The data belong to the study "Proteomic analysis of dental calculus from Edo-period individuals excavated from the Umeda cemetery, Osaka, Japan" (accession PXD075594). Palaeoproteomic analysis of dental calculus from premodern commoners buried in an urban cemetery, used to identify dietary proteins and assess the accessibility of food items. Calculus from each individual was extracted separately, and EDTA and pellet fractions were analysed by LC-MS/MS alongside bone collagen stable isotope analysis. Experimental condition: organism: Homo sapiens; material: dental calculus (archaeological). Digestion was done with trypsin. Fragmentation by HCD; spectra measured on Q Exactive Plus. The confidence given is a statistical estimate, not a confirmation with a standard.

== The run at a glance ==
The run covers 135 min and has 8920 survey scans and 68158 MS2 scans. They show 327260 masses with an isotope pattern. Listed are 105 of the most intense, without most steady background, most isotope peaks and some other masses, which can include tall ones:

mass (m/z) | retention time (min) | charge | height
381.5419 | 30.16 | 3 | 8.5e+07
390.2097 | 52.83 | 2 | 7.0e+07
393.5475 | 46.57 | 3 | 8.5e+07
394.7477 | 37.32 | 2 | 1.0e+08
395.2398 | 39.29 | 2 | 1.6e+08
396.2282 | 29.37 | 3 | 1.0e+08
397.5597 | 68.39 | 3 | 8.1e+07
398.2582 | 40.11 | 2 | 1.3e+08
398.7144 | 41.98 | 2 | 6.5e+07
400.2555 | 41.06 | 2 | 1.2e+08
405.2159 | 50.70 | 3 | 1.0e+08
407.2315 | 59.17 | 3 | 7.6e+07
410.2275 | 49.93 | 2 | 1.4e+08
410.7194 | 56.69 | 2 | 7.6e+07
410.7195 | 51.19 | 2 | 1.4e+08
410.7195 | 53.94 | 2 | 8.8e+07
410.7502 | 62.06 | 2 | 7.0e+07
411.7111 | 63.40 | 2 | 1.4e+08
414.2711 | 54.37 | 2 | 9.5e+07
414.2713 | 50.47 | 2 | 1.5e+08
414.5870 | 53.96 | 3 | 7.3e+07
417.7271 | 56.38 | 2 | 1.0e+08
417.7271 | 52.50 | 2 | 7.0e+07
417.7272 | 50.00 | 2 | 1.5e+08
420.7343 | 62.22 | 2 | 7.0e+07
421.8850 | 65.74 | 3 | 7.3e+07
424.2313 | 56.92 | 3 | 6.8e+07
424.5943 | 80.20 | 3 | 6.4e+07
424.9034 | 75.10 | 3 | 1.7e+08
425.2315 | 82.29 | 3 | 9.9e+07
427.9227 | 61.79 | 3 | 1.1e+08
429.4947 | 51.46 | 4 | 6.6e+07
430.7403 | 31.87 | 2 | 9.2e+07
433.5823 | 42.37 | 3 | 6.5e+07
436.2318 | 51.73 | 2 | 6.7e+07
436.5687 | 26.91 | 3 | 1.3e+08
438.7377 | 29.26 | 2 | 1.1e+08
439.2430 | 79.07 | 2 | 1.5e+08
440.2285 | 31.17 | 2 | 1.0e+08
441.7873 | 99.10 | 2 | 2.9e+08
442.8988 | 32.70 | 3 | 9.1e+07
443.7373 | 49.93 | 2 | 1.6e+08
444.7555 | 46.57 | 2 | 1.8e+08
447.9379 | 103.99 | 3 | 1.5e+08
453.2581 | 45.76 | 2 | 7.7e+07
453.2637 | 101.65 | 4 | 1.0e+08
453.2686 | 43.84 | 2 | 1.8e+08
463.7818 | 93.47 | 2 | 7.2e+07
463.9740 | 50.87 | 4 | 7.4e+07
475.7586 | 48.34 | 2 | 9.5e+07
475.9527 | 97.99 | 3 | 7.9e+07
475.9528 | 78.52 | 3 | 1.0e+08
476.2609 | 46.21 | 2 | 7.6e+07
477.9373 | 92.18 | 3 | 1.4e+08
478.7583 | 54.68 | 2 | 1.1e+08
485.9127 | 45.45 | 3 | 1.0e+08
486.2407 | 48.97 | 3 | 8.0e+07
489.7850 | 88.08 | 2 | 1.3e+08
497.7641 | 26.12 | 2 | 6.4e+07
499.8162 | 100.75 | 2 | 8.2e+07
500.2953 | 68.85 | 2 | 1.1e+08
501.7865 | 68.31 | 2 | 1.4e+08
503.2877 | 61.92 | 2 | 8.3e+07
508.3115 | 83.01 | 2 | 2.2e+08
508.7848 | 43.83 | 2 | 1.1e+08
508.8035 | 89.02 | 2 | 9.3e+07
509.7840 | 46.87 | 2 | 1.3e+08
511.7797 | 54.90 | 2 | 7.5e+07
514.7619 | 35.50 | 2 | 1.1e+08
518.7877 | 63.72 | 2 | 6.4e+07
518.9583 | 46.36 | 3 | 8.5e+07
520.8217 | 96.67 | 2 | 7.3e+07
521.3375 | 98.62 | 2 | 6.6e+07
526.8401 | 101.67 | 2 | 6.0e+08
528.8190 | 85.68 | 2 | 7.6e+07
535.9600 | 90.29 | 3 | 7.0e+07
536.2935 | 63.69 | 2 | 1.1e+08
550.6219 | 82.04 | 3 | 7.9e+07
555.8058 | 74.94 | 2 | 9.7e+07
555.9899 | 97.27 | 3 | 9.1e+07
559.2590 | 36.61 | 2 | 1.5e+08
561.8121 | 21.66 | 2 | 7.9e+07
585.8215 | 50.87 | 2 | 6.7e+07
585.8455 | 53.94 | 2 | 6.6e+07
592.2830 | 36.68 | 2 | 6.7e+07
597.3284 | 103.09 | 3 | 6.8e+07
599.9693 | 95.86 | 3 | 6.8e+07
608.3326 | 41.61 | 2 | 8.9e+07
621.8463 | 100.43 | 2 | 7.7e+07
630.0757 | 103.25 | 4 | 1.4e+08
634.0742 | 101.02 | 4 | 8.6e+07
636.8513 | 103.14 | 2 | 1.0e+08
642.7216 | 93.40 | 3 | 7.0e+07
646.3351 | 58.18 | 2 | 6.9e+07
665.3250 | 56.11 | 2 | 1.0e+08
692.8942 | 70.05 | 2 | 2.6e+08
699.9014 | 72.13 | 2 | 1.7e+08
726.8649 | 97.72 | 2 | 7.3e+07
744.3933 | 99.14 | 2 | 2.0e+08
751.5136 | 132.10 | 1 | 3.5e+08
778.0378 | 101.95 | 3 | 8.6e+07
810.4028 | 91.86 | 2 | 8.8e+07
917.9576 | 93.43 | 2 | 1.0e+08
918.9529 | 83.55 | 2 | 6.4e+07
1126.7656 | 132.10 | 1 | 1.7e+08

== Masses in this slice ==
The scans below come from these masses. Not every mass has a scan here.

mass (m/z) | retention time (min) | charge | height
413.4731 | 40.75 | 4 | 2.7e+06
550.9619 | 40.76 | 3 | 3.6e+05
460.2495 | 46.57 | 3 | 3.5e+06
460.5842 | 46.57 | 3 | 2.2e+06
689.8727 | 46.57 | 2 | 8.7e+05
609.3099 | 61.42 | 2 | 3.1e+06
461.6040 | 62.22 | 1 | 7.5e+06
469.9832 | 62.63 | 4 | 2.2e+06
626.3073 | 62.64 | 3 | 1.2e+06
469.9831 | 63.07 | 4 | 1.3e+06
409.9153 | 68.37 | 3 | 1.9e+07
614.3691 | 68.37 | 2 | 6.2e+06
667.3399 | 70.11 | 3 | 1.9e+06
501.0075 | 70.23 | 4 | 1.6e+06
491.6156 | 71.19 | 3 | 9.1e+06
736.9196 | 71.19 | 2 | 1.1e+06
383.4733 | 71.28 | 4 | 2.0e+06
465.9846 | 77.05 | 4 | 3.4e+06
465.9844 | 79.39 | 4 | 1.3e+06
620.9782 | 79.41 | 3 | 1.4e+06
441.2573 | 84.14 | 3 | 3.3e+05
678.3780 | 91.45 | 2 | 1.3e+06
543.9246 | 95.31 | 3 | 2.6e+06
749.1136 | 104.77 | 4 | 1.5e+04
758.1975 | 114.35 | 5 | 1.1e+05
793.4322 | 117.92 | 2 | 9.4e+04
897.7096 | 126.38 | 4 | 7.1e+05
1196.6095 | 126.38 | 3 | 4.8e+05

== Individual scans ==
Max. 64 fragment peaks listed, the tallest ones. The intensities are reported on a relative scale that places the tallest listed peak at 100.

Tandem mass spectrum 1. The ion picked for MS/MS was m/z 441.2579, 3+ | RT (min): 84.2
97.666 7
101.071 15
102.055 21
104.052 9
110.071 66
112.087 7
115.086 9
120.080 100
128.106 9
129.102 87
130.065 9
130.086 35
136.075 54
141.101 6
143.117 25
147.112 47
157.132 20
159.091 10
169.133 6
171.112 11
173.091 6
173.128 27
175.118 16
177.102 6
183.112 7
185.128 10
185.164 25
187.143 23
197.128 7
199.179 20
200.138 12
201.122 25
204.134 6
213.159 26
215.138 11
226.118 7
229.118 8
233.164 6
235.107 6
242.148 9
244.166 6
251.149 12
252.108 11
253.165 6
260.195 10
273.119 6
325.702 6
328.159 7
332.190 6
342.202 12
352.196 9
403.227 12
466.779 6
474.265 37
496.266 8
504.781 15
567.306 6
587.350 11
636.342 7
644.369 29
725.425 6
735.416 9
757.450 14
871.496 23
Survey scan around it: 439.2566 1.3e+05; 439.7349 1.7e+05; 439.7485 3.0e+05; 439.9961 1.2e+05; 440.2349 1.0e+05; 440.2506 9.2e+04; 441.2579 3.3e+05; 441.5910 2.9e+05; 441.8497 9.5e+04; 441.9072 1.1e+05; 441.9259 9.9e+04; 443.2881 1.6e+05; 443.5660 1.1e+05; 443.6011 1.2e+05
Fragment assignments: {"y3": 403.227, "y4": 474.265, "y5": 587.350, "y6": 644.369, "y7": 757.450, "y8": 871.496, "y9^2": 504.781, "b2": 201.122, "b7": 735.416, "y2-NH3": 273.119, "y9-NH3^2": 496.266, "b2-H2O": 183.112, "a2": 173.128, "GLA internal": 242.148, "TLH internal": 352.196, "immonium H": 110.071, "immonium R-NH3": 112.087}
Interpretation: VTLHNLGLALRD
Estimated confidence: 99%

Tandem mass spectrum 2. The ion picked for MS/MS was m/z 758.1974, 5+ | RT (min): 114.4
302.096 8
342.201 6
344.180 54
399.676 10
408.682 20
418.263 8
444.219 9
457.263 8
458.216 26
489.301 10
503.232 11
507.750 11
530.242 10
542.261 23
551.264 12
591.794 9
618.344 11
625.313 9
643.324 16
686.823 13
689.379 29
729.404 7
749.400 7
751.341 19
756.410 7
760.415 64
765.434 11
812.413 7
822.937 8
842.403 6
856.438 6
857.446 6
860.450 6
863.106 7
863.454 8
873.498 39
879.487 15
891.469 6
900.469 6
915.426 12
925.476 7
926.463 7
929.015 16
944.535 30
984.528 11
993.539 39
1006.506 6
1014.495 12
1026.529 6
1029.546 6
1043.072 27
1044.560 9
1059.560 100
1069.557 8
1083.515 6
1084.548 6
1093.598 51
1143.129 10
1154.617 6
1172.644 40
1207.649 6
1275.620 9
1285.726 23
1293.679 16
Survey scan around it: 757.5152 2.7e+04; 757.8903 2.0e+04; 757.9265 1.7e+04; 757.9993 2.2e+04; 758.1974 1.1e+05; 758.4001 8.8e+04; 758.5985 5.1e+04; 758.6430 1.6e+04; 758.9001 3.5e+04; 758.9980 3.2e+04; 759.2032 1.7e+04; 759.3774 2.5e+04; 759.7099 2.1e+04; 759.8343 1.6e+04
Fragment assignments: {"y13^2": 765.434, "y14^2": 822.937, "y15^2": 879.487, "y16^2": 929.015, "y17^2": 993.539, "y18^2": 1043.072, "y19^2": 1093.598, "y19^3": 729.404, "y20^2": 1143.129, "y21^2": 1207.649, "y23^2": 1293.679, "b4": 503.232, "b7^2": 408.682, "b8": 915.426, "b8^2": 458.216, "b9": 1014.495, "b9^2": 507.750, "b10^2": 551.264, "b13^2": 686.823, "b14^2": 751.341, "y17-H2O^2": 984.528, "b7-H2O^2": 399.676, "b10-H2O": 1083.515, "b10-H2O^2": 542.261, "b11-H2O^2": 591.794, "b16-H2O^2": 842.403, "GDE internal": 302.096, "EVL internal": 342.201}
Interpretation: HIDHPSEVVSVGDEVTVEVLDVDLDRERVSLSLK picked at isotope +1
Estimated confidence: 90%

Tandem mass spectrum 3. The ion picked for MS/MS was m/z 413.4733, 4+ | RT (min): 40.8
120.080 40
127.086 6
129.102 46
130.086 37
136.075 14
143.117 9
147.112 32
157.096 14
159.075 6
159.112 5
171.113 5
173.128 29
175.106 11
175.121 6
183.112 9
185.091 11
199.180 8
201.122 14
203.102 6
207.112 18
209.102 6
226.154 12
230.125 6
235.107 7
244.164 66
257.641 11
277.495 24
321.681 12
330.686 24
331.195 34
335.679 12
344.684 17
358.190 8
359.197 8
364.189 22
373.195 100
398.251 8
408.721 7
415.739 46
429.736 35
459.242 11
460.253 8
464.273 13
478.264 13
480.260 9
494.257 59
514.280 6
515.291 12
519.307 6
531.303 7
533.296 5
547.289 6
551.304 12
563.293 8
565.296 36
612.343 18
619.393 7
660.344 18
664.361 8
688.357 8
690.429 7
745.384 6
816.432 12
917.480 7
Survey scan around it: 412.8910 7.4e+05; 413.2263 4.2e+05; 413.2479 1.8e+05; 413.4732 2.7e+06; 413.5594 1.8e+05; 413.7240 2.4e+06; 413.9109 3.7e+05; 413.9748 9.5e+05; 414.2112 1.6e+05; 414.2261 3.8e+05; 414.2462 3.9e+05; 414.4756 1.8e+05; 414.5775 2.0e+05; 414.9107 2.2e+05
Fragment assignments: {"y1": 147.112, "y2": 244.164, "y3": 331.195, "y4": 478.264, "y5": 565.296, "y6": 664.361, "b4": 464.273, "b5": 551.304, "b6": 688.357, "b6^2": 344.684, "b6^3": 230.125, "b7": 745.384, "b7^2": 373.195, "b8^2": 429.736, "b9^2": 494.257, "y1-H2O": 129.102, "y1-NH3": 130.086, "y2-H2O": 226.154, "y3-H2O^2": 157.096, "y4-H2O": 460.253, "y5-H2O": 547.289, "b2-NH3^2": 120.080, "b5-H2O": 533.296, "b6-H2O^2": 335.679, "b7-H2O^2": 364.189, "VA-CO internal": 143.117, "VA internal": 171.113, "SP internal": 185.091, "SF-CO internal": 207.112, "AH internal": 209.102, "SF internal": 235.107}
Interpretation: RVAHSHGIEVSFSPK
Estimated confidence: 99%

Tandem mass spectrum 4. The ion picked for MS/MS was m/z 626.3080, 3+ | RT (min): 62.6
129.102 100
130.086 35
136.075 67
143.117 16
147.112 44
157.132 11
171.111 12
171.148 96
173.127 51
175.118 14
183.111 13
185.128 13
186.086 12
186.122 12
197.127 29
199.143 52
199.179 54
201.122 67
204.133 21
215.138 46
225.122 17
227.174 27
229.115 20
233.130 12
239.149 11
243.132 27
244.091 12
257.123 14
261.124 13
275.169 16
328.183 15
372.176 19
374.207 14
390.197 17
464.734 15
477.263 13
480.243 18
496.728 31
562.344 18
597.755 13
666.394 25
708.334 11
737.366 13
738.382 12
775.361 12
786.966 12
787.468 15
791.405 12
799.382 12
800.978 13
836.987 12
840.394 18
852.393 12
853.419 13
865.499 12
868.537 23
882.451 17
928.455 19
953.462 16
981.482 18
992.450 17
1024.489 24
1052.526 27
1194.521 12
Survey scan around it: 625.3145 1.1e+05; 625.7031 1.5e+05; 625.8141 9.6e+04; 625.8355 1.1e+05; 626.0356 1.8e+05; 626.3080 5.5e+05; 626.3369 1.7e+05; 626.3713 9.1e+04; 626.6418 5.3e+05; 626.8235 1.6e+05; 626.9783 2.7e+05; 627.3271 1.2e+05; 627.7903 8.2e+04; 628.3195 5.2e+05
Fragment assignments: {"y1": 147.112, "y7": 992.450, "y7^2": 496.728, "y9": 1194.521, "y9^2": 597.755, "y12^2": 775.361, "b2": 199.143, "b3": 328.183, "y1-H2O": 129.102, "y1-NH3": 130.086, "y5-H2O": 708.334, "y7-CH4SO": 928.455, "y7-CH4SO^2": 464.734, "a2": 171.148, "ELE internal": 372.176}
Interpretation: VVELEISDHEM[+15.9949]ERFK
Estimated confidence: 90%

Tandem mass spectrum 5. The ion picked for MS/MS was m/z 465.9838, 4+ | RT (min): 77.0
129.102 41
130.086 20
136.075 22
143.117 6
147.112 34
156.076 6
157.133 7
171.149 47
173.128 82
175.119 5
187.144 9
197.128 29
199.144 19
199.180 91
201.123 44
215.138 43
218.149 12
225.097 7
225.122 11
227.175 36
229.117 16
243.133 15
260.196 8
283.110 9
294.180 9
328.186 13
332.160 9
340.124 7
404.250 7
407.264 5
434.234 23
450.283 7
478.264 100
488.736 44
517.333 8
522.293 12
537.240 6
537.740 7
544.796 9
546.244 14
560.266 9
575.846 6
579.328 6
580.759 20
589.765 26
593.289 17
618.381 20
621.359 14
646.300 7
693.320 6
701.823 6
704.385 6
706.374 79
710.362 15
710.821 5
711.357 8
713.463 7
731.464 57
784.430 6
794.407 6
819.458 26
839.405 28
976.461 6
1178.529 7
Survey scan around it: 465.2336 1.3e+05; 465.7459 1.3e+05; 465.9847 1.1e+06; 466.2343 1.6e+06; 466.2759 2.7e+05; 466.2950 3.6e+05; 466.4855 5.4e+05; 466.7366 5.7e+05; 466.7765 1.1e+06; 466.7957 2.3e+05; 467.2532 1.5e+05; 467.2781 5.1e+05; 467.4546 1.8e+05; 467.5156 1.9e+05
Against scan 4, the neutral mass is about 16.00 Da lighter. Recurring here: that scan's b2, b3 and y1. Moved by the same mass, divided by the ion's charge: scan 4's y7 to 976.461, y7^2 to 488.736, y9 to 1178.529, y9^2 to 589.765.
Fragment assignments: {"y1": 147.112, "y2": 294.180, "y3": 450.283, "y4": 579.328, "y5": 710.362, "y6": 839.405, "y7": 976.461, "y7^2": 488.736, "y8^2": 546.244, "y9": 1178.529, "y9^2": 589.765, "y10^2": 646.300, "y11^2": 710.821, "b2": 199.144, "b3": 328.186, "y1-H2O": 129.102, "y1-NH3": 130.086, "y8-H2O^2": 537.240, "y8-NH3^2": 537.740, "y9-H2O^2": 580.759, "y11-H2O^2": 701.823, "a2": 171.149, "SDH internal": 340.124}
Interpretation: VVELEISDHEMERFK
Estimated confidence: 99%

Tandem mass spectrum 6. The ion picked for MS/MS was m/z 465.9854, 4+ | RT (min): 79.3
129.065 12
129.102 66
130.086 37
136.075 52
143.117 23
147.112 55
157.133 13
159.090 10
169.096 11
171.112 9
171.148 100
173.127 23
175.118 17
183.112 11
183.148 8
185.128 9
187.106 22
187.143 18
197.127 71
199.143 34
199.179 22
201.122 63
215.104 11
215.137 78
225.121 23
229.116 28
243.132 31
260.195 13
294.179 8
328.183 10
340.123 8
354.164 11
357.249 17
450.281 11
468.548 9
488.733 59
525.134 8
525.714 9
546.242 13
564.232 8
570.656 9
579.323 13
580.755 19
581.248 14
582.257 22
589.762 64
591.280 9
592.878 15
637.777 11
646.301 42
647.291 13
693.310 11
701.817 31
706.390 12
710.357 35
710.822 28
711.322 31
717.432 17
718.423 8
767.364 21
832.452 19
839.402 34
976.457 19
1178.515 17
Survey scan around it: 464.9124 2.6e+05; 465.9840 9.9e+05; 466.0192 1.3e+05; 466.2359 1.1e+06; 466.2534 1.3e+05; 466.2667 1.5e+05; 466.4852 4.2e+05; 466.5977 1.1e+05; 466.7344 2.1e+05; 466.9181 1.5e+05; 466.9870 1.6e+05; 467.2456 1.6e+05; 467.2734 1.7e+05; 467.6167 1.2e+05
The same precursor as scan 5, but 2 min later. The peaks in common include that scan's y6, y7, y7^2, y8^2, y9, y9^2, y10^2 and y11^2.
Fragment assignments: {"y1": 147.112, "y2": 294.179, "y3": 450.281, "y4": 579.323, "y5": 710.357, "y6": 839.402, "y7": 976.457, "y7^2": 488.733, "y8^2": 546.242, "y9": 1178.515, "y9^2": 589.762, "y10^2": 646.301, "y11^2": 710.822, "y12^2": 767.364, "b2": 199.143, "b3": 328.183, "y1-H2O": 129.102, "y1-NH3": 130.086, "y9-H2O^2": 580.755, "y9-NH3^2": 581.248, "y11-H2O^2": 701.817, "a2": 171.148, "IS-CO internal": 173.127, "IS-H2O internal": 183.112, "IS internal": 201.122, "EL-CO internal": 215.137, "EL-H2O internal": 225.121, "VE internal": 229.116, "EL internal": 243.132, "SDH internal": 340.123, "y11^2 iso1": 711.322}
Interpretation: VVELEISDHEMERFK
Estimated confidence: 99%

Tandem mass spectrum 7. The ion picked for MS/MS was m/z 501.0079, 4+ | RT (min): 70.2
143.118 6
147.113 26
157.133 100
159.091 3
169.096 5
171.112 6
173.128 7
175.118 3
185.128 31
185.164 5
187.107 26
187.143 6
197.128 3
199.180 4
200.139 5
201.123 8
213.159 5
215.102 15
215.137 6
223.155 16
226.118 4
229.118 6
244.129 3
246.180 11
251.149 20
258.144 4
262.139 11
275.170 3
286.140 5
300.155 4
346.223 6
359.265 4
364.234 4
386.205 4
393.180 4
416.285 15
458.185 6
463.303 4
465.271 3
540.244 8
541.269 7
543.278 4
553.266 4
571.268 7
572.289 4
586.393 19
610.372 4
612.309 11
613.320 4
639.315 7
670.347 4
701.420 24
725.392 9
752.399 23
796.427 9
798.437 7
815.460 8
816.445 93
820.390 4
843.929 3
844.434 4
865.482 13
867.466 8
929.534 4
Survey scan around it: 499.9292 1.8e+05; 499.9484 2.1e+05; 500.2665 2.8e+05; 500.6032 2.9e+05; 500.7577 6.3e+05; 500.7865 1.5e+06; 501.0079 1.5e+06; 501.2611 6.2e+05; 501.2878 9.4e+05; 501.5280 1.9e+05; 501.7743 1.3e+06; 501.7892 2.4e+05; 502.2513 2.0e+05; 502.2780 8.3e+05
Fragment assignments: {"y1": 147.113, "y2": 275.170, "y4": 541.269, "y5": 612.309, "y6": 725.392, "y7": 796.427, "y8": 867.466, "y10^2": 572.289, "y16^2": 843.929, "b2": 215.102, "b6": 543.278, "y2-NH3": 258.144, "y3-H2O": 386.205, "a2": 187.107, "DVA internal": 286.140, "y16^2 iso1": 844.434}
Interpretation: VDVASAKDAFEAALAHEQK picked at isotope +1
Estimated confidence: 99%

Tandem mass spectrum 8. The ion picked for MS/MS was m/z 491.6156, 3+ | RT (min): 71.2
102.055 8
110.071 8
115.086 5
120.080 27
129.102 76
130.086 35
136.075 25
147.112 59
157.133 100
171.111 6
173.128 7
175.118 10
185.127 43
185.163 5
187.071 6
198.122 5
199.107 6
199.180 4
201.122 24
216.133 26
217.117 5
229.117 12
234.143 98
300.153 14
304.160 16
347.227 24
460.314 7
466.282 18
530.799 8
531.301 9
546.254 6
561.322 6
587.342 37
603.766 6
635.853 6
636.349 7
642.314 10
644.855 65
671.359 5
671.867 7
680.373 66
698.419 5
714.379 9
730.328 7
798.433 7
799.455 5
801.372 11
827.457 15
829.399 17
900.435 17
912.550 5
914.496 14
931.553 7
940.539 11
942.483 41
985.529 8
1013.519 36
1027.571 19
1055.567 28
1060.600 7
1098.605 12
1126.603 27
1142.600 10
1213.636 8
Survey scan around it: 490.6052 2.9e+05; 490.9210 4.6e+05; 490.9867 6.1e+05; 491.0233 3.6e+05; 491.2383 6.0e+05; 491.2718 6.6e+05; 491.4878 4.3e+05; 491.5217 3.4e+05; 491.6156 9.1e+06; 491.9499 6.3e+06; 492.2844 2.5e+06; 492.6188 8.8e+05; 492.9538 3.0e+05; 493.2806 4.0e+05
Fragment assignments: {"y1": 147.112, "y2": 234.143, "y3": 347.227, "y4": 460.314, "y8": 931.553, "y8^2": 466.282, "y9": 1060.600, "y9^2": 530.799, "y10^2": 587.342, "y11^2": 644.855, "y12^2": 680.373, "b2": 185.127, "b3": 300.153, "b9": 1013.519, "b10": 1126.603, "y1-H2O": 129.102, "y1-NH3": 130.086, "y2-H2O": 216.133, "y2-NH3": 217.117, "y11-H2O^2": 635.853, "y12-NH3^2": 671.867, "a2": 157.133, "a9": 985.529, "a10": 1098.605, "LS-CO internal": 173.128, "AD internal": 187.071, "LS internal": 201.122, "DL internal": 229.117, "immonium E": 102.055, "y9^2 iso1": 531.301, "y11-H2O^2 iso1": 636.349}
Interpretation: LADLESREVLLSK
Estimated confidence: 99%

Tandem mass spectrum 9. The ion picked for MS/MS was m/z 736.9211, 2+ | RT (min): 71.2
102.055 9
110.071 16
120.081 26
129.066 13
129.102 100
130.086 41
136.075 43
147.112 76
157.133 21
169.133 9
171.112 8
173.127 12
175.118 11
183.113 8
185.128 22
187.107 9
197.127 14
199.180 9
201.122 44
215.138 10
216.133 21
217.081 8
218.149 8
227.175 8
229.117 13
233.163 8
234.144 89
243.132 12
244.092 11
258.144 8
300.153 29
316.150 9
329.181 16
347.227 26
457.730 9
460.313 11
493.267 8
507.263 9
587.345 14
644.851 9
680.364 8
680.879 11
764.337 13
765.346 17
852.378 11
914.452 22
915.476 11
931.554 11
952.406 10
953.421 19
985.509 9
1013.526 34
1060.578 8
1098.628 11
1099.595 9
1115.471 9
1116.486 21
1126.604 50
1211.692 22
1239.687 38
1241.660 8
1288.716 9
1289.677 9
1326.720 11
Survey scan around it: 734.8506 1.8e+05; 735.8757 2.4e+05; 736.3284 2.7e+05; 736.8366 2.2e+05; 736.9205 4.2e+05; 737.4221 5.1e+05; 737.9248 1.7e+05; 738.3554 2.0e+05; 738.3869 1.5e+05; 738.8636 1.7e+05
Same neutral mass as scan 8, at another charge and at about the same time. Shared peaks include scan 8's b10, y1, y2, y3, y4, y8, y10^2 and y11^2.
Fragment assignments: {"y1": 147.112, "y2": 234.144, "y3": 347.227, "y4": 460.313, "y8": 931.554, "y10^2": 587.345, "y11": 1288.716, "y11^2": 644.851, "b2": 185.128, "b3": 300.153, "b8": 914.452, "b8^2": 457.730, "b9": 1013.526, "b9^2": 507.263, "b10": 1126.604, "b11": 1239.687, "b12": 1326.720, "y1-H2O": 129.102, "y1-NH3": 130.086, "y2-H2O": 216.133, "a2": 157.133, "a11": 1211.692, "LS-CO internal": 173.127, "LS-H2O internal": 183.113, "LL-CO internal": 199.180, "LS internal": 201.122, "LE-CO internal": 215.138, "ES internal": 217.081, "LL internal": 227.175, "DL internal": 229.117, "LE internal": 243.132, "immonium E": 102.055}
Interpretation: LADLESREVLLSK
Estimated confidence: 99%

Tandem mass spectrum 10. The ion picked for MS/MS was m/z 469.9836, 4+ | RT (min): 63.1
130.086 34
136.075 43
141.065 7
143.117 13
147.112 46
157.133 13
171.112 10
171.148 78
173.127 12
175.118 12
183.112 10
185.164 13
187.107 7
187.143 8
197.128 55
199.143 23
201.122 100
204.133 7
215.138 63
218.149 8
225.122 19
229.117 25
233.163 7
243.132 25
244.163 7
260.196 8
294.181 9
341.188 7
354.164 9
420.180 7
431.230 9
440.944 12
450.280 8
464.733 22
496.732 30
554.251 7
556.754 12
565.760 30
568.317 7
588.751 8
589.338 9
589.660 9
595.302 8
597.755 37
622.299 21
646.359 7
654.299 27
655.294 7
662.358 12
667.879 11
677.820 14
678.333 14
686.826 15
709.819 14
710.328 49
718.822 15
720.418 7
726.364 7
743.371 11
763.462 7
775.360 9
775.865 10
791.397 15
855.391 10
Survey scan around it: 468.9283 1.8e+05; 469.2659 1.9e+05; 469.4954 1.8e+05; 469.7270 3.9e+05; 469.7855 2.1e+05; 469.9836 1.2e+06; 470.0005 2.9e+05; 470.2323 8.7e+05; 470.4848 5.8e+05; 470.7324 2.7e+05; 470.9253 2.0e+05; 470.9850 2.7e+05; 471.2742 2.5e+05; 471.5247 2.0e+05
The same neutral mass as scan 4, at another charge and at about the same time. Recurring here: scan 4's b2, y1, y7^2, y9^2 and y12^2.
Fragment assignments: {"y1": 147.112, "y2": 294.181, "y3": 450.280, "y5": 726.364, "y6": 855.391, "y7^2": 496.732, "y8^2": 554.251, "y9^2": 597.755, "y10^2": 654.299, "y11^2": 718.822, "y12^2": 775.360, "b2": 199.143, "y1-NH3": 130.086, "y5-CH4SO": 662.358, "y6-CH4SO": 791.397, "y7-CH4SO^2": 464.733, "y9-CH4SO^2": 565.760, "y9-H2O^2": 588.751, "y10-CH4SO^2": 622.299, "y11-CH4SO^2": 686.826, "y11-H2O^2": 709.819, "y11-NH3^2": 710.328, "y12-CH4SO^2": 743.371, "a2": 171.148, "y12^2 iso1": 775.865}
Interpretation: VVELEISDHEM[+15.9949]ERFK
Estimated confidence: 99%

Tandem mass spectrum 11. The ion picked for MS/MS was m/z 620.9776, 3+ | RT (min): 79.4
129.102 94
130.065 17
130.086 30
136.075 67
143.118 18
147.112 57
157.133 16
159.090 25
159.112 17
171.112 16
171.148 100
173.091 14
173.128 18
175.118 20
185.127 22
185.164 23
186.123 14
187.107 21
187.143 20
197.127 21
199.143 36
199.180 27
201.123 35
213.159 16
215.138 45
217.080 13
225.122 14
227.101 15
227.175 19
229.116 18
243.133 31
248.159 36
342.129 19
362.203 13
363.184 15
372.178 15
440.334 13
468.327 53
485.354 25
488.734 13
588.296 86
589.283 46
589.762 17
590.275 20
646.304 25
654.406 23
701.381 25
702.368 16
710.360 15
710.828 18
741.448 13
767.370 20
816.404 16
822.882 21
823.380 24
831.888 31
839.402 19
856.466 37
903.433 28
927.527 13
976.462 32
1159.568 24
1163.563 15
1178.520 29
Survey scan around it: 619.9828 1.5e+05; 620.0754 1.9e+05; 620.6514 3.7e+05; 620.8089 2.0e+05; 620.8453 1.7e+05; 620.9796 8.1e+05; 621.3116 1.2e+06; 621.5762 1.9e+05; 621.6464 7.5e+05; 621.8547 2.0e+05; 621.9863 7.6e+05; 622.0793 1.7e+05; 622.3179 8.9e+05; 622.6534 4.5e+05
Same neutral mass as scan 6, in a different charge state and at about the same time. Recurring here: that scan's y6, y7, y7^2, y9, y9^2, y10^2, y11^2 and y12^2.
Fragment assignments: {"y1": 147.112, "y5": 710.360, "y6": 839.402, "y7": 976.462, "y7^2": 488.734, "y9": 1178.520, "y9^2": 589.762, "y10^2": 646.304, "y11^2": 710.828, "y12^2": 767.370, "y13^2": 831.888, "b2": 199.143, "y1-H2O": 129.102, "y1-NH3": 130.086, "y13-H2O^2": 822.882, "y13-NH3^2": 823.380, "a2": 171.148, "ELE internal": 372.178}
Interpretation: VVELEISDHEMERFK
Estimated confidence: 99%

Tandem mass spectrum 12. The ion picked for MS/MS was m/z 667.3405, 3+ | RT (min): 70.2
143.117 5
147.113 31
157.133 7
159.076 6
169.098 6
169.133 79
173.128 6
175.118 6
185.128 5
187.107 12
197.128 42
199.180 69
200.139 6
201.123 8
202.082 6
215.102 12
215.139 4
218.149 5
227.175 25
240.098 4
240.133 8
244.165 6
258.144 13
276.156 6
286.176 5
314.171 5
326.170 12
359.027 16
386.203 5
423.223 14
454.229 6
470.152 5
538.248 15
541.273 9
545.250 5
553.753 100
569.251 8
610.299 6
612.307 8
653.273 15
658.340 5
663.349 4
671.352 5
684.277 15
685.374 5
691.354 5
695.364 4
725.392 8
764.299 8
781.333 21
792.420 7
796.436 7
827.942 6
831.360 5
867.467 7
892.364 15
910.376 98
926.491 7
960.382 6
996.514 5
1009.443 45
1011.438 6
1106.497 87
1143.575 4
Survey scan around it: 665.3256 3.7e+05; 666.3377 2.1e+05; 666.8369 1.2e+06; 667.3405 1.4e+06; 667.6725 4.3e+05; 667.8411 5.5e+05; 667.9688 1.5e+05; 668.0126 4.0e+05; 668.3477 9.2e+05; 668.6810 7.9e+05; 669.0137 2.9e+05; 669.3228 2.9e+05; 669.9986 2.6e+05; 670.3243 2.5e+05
Fragment assignments: {"y1": 147.113, "y4": 541.273, "y5": 612.307, "y6": 725.392, "y7": 796.436, "y8": 867.467, "y9": 996.514, "y10": 1143.575, "b2": 215.102, "b3": 314.171, "y2-NH3": 258.144, "y3-H2O": 386.203, "b5-H2O": 454.229, "a2": 187.107, "a3": 286.176}
Interpretation: VDVASAKDAFEAALAHEQK
Estimated confidence: 90%

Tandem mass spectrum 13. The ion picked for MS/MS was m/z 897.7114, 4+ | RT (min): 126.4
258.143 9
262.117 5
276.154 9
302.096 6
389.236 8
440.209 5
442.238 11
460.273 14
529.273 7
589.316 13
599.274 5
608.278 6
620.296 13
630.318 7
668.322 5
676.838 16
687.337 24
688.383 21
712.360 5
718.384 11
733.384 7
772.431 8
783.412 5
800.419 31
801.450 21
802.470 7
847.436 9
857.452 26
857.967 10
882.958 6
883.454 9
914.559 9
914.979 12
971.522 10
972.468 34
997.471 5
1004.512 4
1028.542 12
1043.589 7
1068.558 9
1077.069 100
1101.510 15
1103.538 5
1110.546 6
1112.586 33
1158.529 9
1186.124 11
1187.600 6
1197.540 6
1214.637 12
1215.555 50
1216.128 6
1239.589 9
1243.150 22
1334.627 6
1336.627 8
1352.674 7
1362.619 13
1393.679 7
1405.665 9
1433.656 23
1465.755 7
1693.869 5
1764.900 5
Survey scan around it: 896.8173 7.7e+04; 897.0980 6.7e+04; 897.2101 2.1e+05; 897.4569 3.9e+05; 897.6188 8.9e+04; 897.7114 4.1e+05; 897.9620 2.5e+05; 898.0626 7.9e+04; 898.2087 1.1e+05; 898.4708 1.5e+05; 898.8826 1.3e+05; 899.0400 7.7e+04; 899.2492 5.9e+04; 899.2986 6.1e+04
Fragment assignments: {"y2": 276.154, "y3": 389.236, "y4": 460.273, "y5": 589.316, "y6": 688.383, "y9": 1043.589, "y16^2": 914.979, "y17^2": 971.522, "y18^2": 1028.542, "y19^2": 1077.069, "y19^3": 718.384, "y20^2": 1112.586, "y21^2": 1186.124, "y22^2": 1214.637, "y23^2": 1243.150, "y26^2": 1393.679, "b4": 442.238, "b5": 529.273, "b6": 630.318, "b7": 687.337, "b8": 800.419, "b10": 972.468, "b11": 1101.510, "b12": 1158.529, "b13": 1215.555, "b13^2": 608.278, "b14": 1362.619, "b15": 1433.656, "b26^2": 1336.627, "y2-H2O": 258.143, "y19-NH3^2": 1068.558, "b13-H2O": 1197.540, "b13-H2O^2": 599.274, "a8": 772.431, "a14": 1334.627, "a15": 1405.665, "GGF internal": 262.117, "GDE internal": 302.096, "PNLD internal": 440.209}
Interpretation: DRGLSTGLGDEGGFAPNLDSNREALELIVEAIEK picked at isotope +2
Estimated confidence: 99%

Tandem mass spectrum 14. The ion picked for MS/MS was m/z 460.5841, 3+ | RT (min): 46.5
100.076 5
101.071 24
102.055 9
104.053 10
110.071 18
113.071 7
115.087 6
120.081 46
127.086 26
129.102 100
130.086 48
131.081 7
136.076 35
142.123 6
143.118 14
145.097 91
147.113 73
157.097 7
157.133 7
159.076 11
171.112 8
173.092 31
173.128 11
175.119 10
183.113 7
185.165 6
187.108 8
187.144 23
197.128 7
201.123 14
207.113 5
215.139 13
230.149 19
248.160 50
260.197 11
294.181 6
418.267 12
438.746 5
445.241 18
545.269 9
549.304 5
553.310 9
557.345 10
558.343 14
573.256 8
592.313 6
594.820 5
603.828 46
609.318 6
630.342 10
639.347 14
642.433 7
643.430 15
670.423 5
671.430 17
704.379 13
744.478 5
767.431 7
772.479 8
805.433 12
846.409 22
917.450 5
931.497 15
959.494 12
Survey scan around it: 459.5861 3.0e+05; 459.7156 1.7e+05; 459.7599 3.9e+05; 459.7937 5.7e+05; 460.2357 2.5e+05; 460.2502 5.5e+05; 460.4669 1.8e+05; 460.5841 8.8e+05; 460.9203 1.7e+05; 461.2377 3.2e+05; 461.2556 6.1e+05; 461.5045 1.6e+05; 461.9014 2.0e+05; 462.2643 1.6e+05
Fragment assignments: {"y1": 147.113, "y2": 248.160, "y4": 418.267, "y5": 549.304, "y10^2": 553.310, "y11^2": 603.828, "y12^2": 639.347, "b2": 173.092, "y1-H2O": 129.102, "y1-NH3": 130.086, "y2-H2O": 230.149, "y4-NH3^2": 201.123, "y11-H2O^2": 594.820, "y12-H2O^2": 630.342, "a2": 145.097, "immonium E": 102.055, "immonium M": 104.053}
Interpretation: TATGRTELMGITK picked at isotope +1
Estimated confidence: 99%

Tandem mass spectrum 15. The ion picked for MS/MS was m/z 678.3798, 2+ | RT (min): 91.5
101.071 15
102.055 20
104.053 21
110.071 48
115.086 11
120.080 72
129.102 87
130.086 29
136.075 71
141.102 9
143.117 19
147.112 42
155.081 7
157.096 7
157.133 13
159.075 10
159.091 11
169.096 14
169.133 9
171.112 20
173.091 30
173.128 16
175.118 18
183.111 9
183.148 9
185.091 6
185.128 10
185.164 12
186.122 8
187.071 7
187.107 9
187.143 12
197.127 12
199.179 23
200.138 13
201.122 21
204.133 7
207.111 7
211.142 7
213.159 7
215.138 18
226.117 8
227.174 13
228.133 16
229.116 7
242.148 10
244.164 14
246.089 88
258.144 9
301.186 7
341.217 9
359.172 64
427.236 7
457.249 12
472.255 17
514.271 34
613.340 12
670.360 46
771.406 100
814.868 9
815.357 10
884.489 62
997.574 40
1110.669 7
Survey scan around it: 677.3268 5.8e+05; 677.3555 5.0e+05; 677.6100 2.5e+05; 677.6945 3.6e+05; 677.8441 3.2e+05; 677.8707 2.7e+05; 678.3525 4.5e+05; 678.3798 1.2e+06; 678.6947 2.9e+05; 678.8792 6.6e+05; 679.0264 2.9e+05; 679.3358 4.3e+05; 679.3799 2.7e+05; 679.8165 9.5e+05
Fragment assignments: {"y1": 175.118, "y5": 457.249, "y6": 514.271, "y7": 613.340, "y8": 670.360, "y9": 771.406, "y10": 884.489, "y11": 997.574, "b2": 246.089, "b3": 359.172, "b4": 472.255, "GPA internal": 226.117, "TGV internal": 258.144, "NIL internal": 341.217, "immonium M": 104.053}
Interpretation: MNILITGVGGPAGR
Estimated confidence: 99%

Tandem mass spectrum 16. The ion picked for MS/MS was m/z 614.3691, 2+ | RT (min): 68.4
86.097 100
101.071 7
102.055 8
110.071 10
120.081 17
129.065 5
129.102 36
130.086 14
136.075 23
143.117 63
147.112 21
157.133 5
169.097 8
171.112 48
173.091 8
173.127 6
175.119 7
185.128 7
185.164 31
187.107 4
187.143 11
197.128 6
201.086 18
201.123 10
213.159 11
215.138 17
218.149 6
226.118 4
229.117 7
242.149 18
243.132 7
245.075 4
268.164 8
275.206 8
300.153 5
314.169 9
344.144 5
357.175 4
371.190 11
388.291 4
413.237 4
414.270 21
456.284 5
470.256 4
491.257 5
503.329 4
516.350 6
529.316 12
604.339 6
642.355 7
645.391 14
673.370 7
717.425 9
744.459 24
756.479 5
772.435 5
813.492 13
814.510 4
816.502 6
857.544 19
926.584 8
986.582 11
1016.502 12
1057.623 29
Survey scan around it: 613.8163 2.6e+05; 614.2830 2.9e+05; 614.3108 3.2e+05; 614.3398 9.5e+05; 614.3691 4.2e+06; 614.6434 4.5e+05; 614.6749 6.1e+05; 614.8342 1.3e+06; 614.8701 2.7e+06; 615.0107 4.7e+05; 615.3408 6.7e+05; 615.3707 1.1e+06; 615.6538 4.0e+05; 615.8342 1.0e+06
Fragment assignments: {"y1": 147.112, "y3": 388.291, "y4": 516.350, "y6": 744.459, "y8": 986.582, "b2": 242.149, "y1-H2O": 129.102, "y1-NH3": 130.086, "a1": 101.071, "DIQ internal": 357.175, "immonium L/I": 86.097, "immonium E": 102.055}
Interpretation: QLLEDIQKLK
Estimated confidence: 85%
Other candidates: QLELDIQKLK [10%]

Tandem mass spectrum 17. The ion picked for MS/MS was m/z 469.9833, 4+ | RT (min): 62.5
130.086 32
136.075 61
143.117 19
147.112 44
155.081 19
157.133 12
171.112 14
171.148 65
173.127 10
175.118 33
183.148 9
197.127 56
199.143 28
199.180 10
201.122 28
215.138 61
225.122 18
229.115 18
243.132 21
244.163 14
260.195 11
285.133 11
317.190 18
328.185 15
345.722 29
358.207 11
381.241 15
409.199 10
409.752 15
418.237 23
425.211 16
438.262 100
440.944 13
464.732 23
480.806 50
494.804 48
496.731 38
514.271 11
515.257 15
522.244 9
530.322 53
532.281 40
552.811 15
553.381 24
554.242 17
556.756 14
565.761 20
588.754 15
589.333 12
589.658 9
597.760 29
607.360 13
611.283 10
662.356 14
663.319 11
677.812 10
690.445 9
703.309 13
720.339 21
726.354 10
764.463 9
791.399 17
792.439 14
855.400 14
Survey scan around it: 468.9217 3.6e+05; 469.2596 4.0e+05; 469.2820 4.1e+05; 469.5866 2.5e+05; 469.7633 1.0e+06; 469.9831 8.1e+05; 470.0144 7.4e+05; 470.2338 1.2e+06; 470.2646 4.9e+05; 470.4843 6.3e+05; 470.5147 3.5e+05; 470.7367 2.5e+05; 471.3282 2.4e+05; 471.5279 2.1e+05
The same precursor as scan 10. Shared peaks include scan 10's b2, y1, y5, y6, y7^2, y8^2 and y9^2.
Fragment assignments: {"y1": 147.112, "y5": 726.354, "y6": 855.400, "y7^2": 496.731, "y8^2": 554.242, "y9^2": 597.760, "b2": 199.143, "b3": 328.185, "y1-NH3": 130.086, "y5-CH4SO": 662.356, "y6-CH4SO": 791.399, "y7-CH4SO^2": 464.732, "y8-CH4SO^2": 522.244, "y9-CH4SO^2": 565.761, "y9-H2O^2": 588.754, "a2": 171.148}
Interpretation: VVELEISDHEM[+15.9949]ERFK
Estimated confidence: 99%
Another precursor seems to contribute: RVAIIHAGGLAPGMNTAAR [z=4] - y1 175.118, y3 317.190, y4 418.237, y5 532.281, b5 553.381, y6 663.319, y7 720.339

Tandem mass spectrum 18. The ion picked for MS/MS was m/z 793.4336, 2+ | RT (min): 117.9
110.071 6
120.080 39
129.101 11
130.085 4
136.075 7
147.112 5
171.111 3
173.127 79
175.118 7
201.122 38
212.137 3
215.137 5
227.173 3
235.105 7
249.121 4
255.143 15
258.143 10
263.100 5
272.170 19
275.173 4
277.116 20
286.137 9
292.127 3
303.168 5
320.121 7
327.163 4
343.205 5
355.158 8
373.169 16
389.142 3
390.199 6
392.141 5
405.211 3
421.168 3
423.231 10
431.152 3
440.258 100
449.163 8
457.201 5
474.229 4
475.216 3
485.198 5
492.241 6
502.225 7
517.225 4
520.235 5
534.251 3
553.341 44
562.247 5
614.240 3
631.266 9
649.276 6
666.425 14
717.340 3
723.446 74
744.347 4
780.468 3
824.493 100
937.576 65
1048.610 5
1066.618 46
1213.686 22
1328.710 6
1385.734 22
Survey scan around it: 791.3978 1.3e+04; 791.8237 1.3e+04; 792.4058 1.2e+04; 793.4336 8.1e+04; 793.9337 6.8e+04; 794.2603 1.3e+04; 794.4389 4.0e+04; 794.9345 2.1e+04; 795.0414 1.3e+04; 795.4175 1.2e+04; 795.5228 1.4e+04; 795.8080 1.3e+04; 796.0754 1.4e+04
Fragment assignments: {"y1": 175.118, "y2": 272.170, "y3": 343.205, "y4": 440.258, "y5": 553.341, "y6": 666.425, "y7": 723.446, "y8": 824.493, "y9": 937.576, "y10": 1066.618, "y11": 1213.686, "y12": 1328.710, "y13": 1385.734, "b2": 201.122, "b3": 258.143, "b4": 373.169, "b5": 520.235, "b6": 649.276, "y2-NH3": 255.143, "y4-NH3": 423.231, "y10-H2O": 1048.610, "b4-H2O": 355.158, "b5-H2O": 502.225, "b6-H2O": 631.266, "b7-H2O": 744.347, "a2": 173.127, "a5": 492.241, "LG internal": 171.111, "LT internal": 215.137, "LL internal": 227.173, "DF-CO internal": 235.105, "FE-CO internal": 249.121, "DF internal": 263.100, "FE internal": 277.116, "LGD internal": 286.137, "GDF internal": 320.121, "FEL internal": 390.199, "DFE internal": 392.141, "GDFE internal": 449.163, "immonium F": 120.080}
Interpretation: SLGDFELTGLLPAPR
Estimated confidence: 99%

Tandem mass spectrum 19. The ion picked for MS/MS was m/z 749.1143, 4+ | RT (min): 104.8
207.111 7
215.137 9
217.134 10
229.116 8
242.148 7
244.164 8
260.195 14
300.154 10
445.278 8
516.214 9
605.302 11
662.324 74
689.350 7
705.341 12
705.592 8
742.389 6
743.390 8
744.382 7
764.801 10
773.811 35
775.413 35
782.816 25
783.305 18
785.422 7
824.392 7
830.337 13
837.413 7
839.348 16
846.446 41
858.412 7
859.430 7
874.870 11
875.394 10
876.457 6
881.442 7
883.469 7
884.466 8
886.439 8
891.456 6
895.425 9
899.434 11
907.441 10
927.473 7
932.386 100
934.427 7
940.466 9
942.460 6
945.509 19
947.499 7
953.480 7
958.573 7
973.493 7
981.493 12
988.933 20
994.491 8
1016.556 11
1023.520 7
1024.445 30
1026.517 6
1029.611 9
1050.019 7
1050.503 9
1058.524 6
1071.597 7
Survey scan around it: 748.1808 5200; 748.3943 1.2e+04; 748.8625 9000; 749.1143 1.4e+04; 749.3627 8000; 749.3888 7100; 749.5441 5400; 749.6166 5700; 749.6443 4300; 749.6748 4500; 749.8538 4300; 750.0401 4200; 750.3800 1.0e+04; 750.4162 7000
Fragment assignments: {"y2": 260.195, "y4": 445.278, "y5": 605.302, "y6": 662.324, "y7": 775.413, "y8": 846.446, "y9": 945.509, "y10": 1016.556, "b14^2": 782.816, "b15^2": 839.348, "b16^2": 874.870, "b17^2": 932.386, "b18^2": 988.933, "b19^2": 1024.445, "b14-H2O^2": 773.811, "TI internal": 215.137, "DL internal": 229.116, "QI internal": 242.148, "IAD internal": 300.154}
Interpretation: TMMSHRSGETEDTTIADLAVALGC[+57.0215]GQIK picked at isotope +1
Estimated confidence: 90%

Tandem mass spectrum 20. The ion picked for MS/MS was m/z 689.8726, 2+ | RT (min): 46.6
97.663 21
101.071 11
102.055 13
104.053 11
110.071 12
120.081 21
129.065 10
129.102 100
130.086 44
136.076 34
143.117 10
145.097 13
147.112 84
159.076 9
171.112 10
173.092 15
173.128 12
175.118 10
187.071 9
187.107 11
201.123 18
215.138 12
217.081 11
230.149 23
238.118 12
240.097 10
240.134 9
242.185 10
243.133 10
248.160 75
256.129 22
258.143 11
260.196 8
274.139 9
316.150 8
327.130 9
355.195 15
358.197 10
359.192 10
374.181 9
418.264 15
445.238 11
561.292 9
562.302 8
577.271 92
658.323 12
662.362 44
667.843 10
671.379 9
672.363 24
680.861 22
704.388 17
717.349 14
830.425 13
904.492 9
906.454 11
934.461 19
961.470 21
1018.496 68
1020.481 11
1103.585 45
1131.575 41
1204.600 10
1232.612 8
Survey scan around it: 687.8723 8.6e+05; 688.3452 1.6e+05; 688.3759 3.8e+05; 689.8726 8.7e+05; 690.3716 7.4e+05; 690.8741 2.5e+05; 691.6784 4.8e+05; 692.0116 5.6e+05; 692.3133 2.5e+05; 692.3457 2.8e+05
Fragment assignments: {"y1": 147.112, "y2": 248.160, "y4": 418.264, "b2": 173.092, "b3": 274.139, "b7": 717.349, "b8": 830.425, "b9": 961.470, "b10": 1018.496, "b11": 1131.575, "b12": 1232.612, "y1-H2O": 129.102, "y1-NH3": 130.086, "y2-H2O": 230.149, "b3-H2O": 256.129, "a2": 145.097, "a11": 1103.585, "precursor-H2O^2": 680.861, "immonium E": 102.055, "immonium M": 104.053}
Interpretation: TATGRTELMGITK
Estimated confidence: 99%

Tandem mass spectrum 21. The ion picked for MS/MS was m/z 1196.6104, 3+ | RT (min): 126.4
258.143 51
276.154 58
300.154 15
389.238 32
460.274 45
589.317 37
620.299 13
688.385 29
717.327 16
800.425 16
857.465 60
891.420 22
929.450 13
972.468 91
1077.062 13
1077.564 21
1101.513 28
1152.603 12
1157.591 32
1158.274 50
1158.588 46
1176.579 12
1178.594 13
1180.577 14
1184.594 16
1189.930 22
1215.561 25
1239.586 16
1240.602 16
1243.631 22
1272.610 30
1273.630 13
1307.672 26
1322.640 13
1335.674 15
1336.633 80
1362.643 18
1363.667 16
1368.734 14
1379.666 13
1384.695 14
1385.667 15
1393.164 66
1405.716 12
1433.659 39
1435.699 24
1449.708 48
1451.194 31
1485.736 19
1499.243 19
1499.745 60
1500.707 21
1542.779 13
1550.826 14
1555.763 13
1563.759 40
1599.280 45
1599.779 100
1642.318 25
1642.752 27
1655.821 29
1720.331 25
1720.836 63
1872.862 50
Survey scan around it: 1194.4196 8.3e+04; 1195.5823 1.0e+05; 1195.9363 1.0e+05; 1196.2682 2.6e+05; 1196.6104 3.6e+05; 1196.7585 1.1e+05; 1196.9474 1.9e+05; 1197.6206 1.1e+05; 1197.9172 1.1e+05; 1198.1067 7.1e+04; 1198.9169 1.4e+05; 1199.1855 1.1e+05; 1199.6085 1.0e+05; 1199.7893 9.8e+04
Fragment assignments: {"y2": 276.154, "y3": 389.238, "y4": 460.274, "y5": 589.317, "y6": 688.385, "y15^2": 857.465, "y19^2": 1077.062, "y24^2": 1307.672, "y33^3": 1157.591, "b8": 800.425, "b10": 972.468, "b11": 1101.513, "b13": 1215.561, "b15": 1433.659, "b15^2": 717.327, "b19": 1872.862, "b26^2": 1336.633, "b27^2": 1393.164, "b28^2": 1449.708, "b29^2": 1499.243, "b30^2": 1563.759, "b31^2": 1599.280, "b32^2": 1655.821, "b33^2": 1720.331, "y2-H2O": 258.143, "y26-H2O^2": 1384.695, "precursor-H2O^3": 1189.930, "VEA internal": 300.154, "y19^2 iso1": 1077.564, "b29^2 iso1": 1499.745, "b31^2 iso1": 1599.779, "b33^2 iso1": 1720.836}
Interpretation: DRGLSTGLGDEGGFAPNLDSNREALELIVEAIEK picked at isotope +2
Estimated confidence: 90%

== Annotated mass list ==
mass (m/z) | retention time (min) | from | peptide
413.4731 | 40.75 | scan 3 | RVAHSHGIEVSFSPK
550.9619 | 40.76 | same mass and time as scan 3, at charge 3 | RVAHSHGIEVSFSPK
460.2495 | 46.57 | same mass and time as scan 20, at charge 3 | TATGRTELMGITK
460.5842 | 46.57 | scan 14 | TATGRTELMGITK picked at isotope +1
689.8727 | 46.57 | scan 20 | TATGRTELMGITK
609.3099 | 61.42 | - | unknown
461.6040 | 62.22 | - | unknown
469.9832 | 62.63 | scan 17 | VVELEISDHEM[+15.9949]ERFK
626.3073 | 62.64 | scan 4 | VVELEISDHEM[+15.9949]ERFK
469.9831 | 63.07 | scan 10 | VVELEISDHEM[+15.9949]ERFK
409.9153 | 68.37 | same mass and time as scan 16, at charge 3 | QLLEDIQKLK
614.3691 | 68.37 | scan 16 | QLLEDIQKLK
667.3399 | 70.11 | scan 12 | VDVASAKDAFEAALAHEQK
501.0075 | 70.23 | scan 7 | VDVASAKDAFEAALAHEQK picked at isotope +1
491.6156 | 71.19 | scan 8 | LADLESREVLLSK
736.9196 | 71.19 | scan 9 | LADLESREVLLSK
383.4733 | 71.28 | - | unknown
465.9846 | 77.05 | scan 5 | VVELEISDHEMERFK
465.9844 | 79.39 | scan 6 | VVELEISDHEMERFK
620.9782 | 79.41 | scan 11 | VVELEISDHEMERFK
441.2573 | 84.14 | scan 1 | VTLHNLGLALRD
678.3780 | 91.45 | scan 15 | MNILITGVGGPAGR
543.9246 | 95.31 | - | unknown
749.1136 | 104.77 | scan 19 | TMMSHRSGETEDTTIADLAVALGC[+57.0215]GQIK picked at isotope +1
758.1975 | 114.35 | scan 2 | HIDHPSEVVSVGDEVTVEVLDVDLDRERVSLSLK picked at isotope +1
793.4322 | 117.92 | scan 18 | SLGDFELTGLLPAPR
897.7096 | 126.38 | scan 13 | DRGLSTGLGDEGGFAPNLDSNREALELIVEAIEK picked at isotope +2
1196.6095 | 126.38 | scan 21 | DRGLSTGLGDEGGFAPNLDSNREALELIVEAIEK picked at isotope +2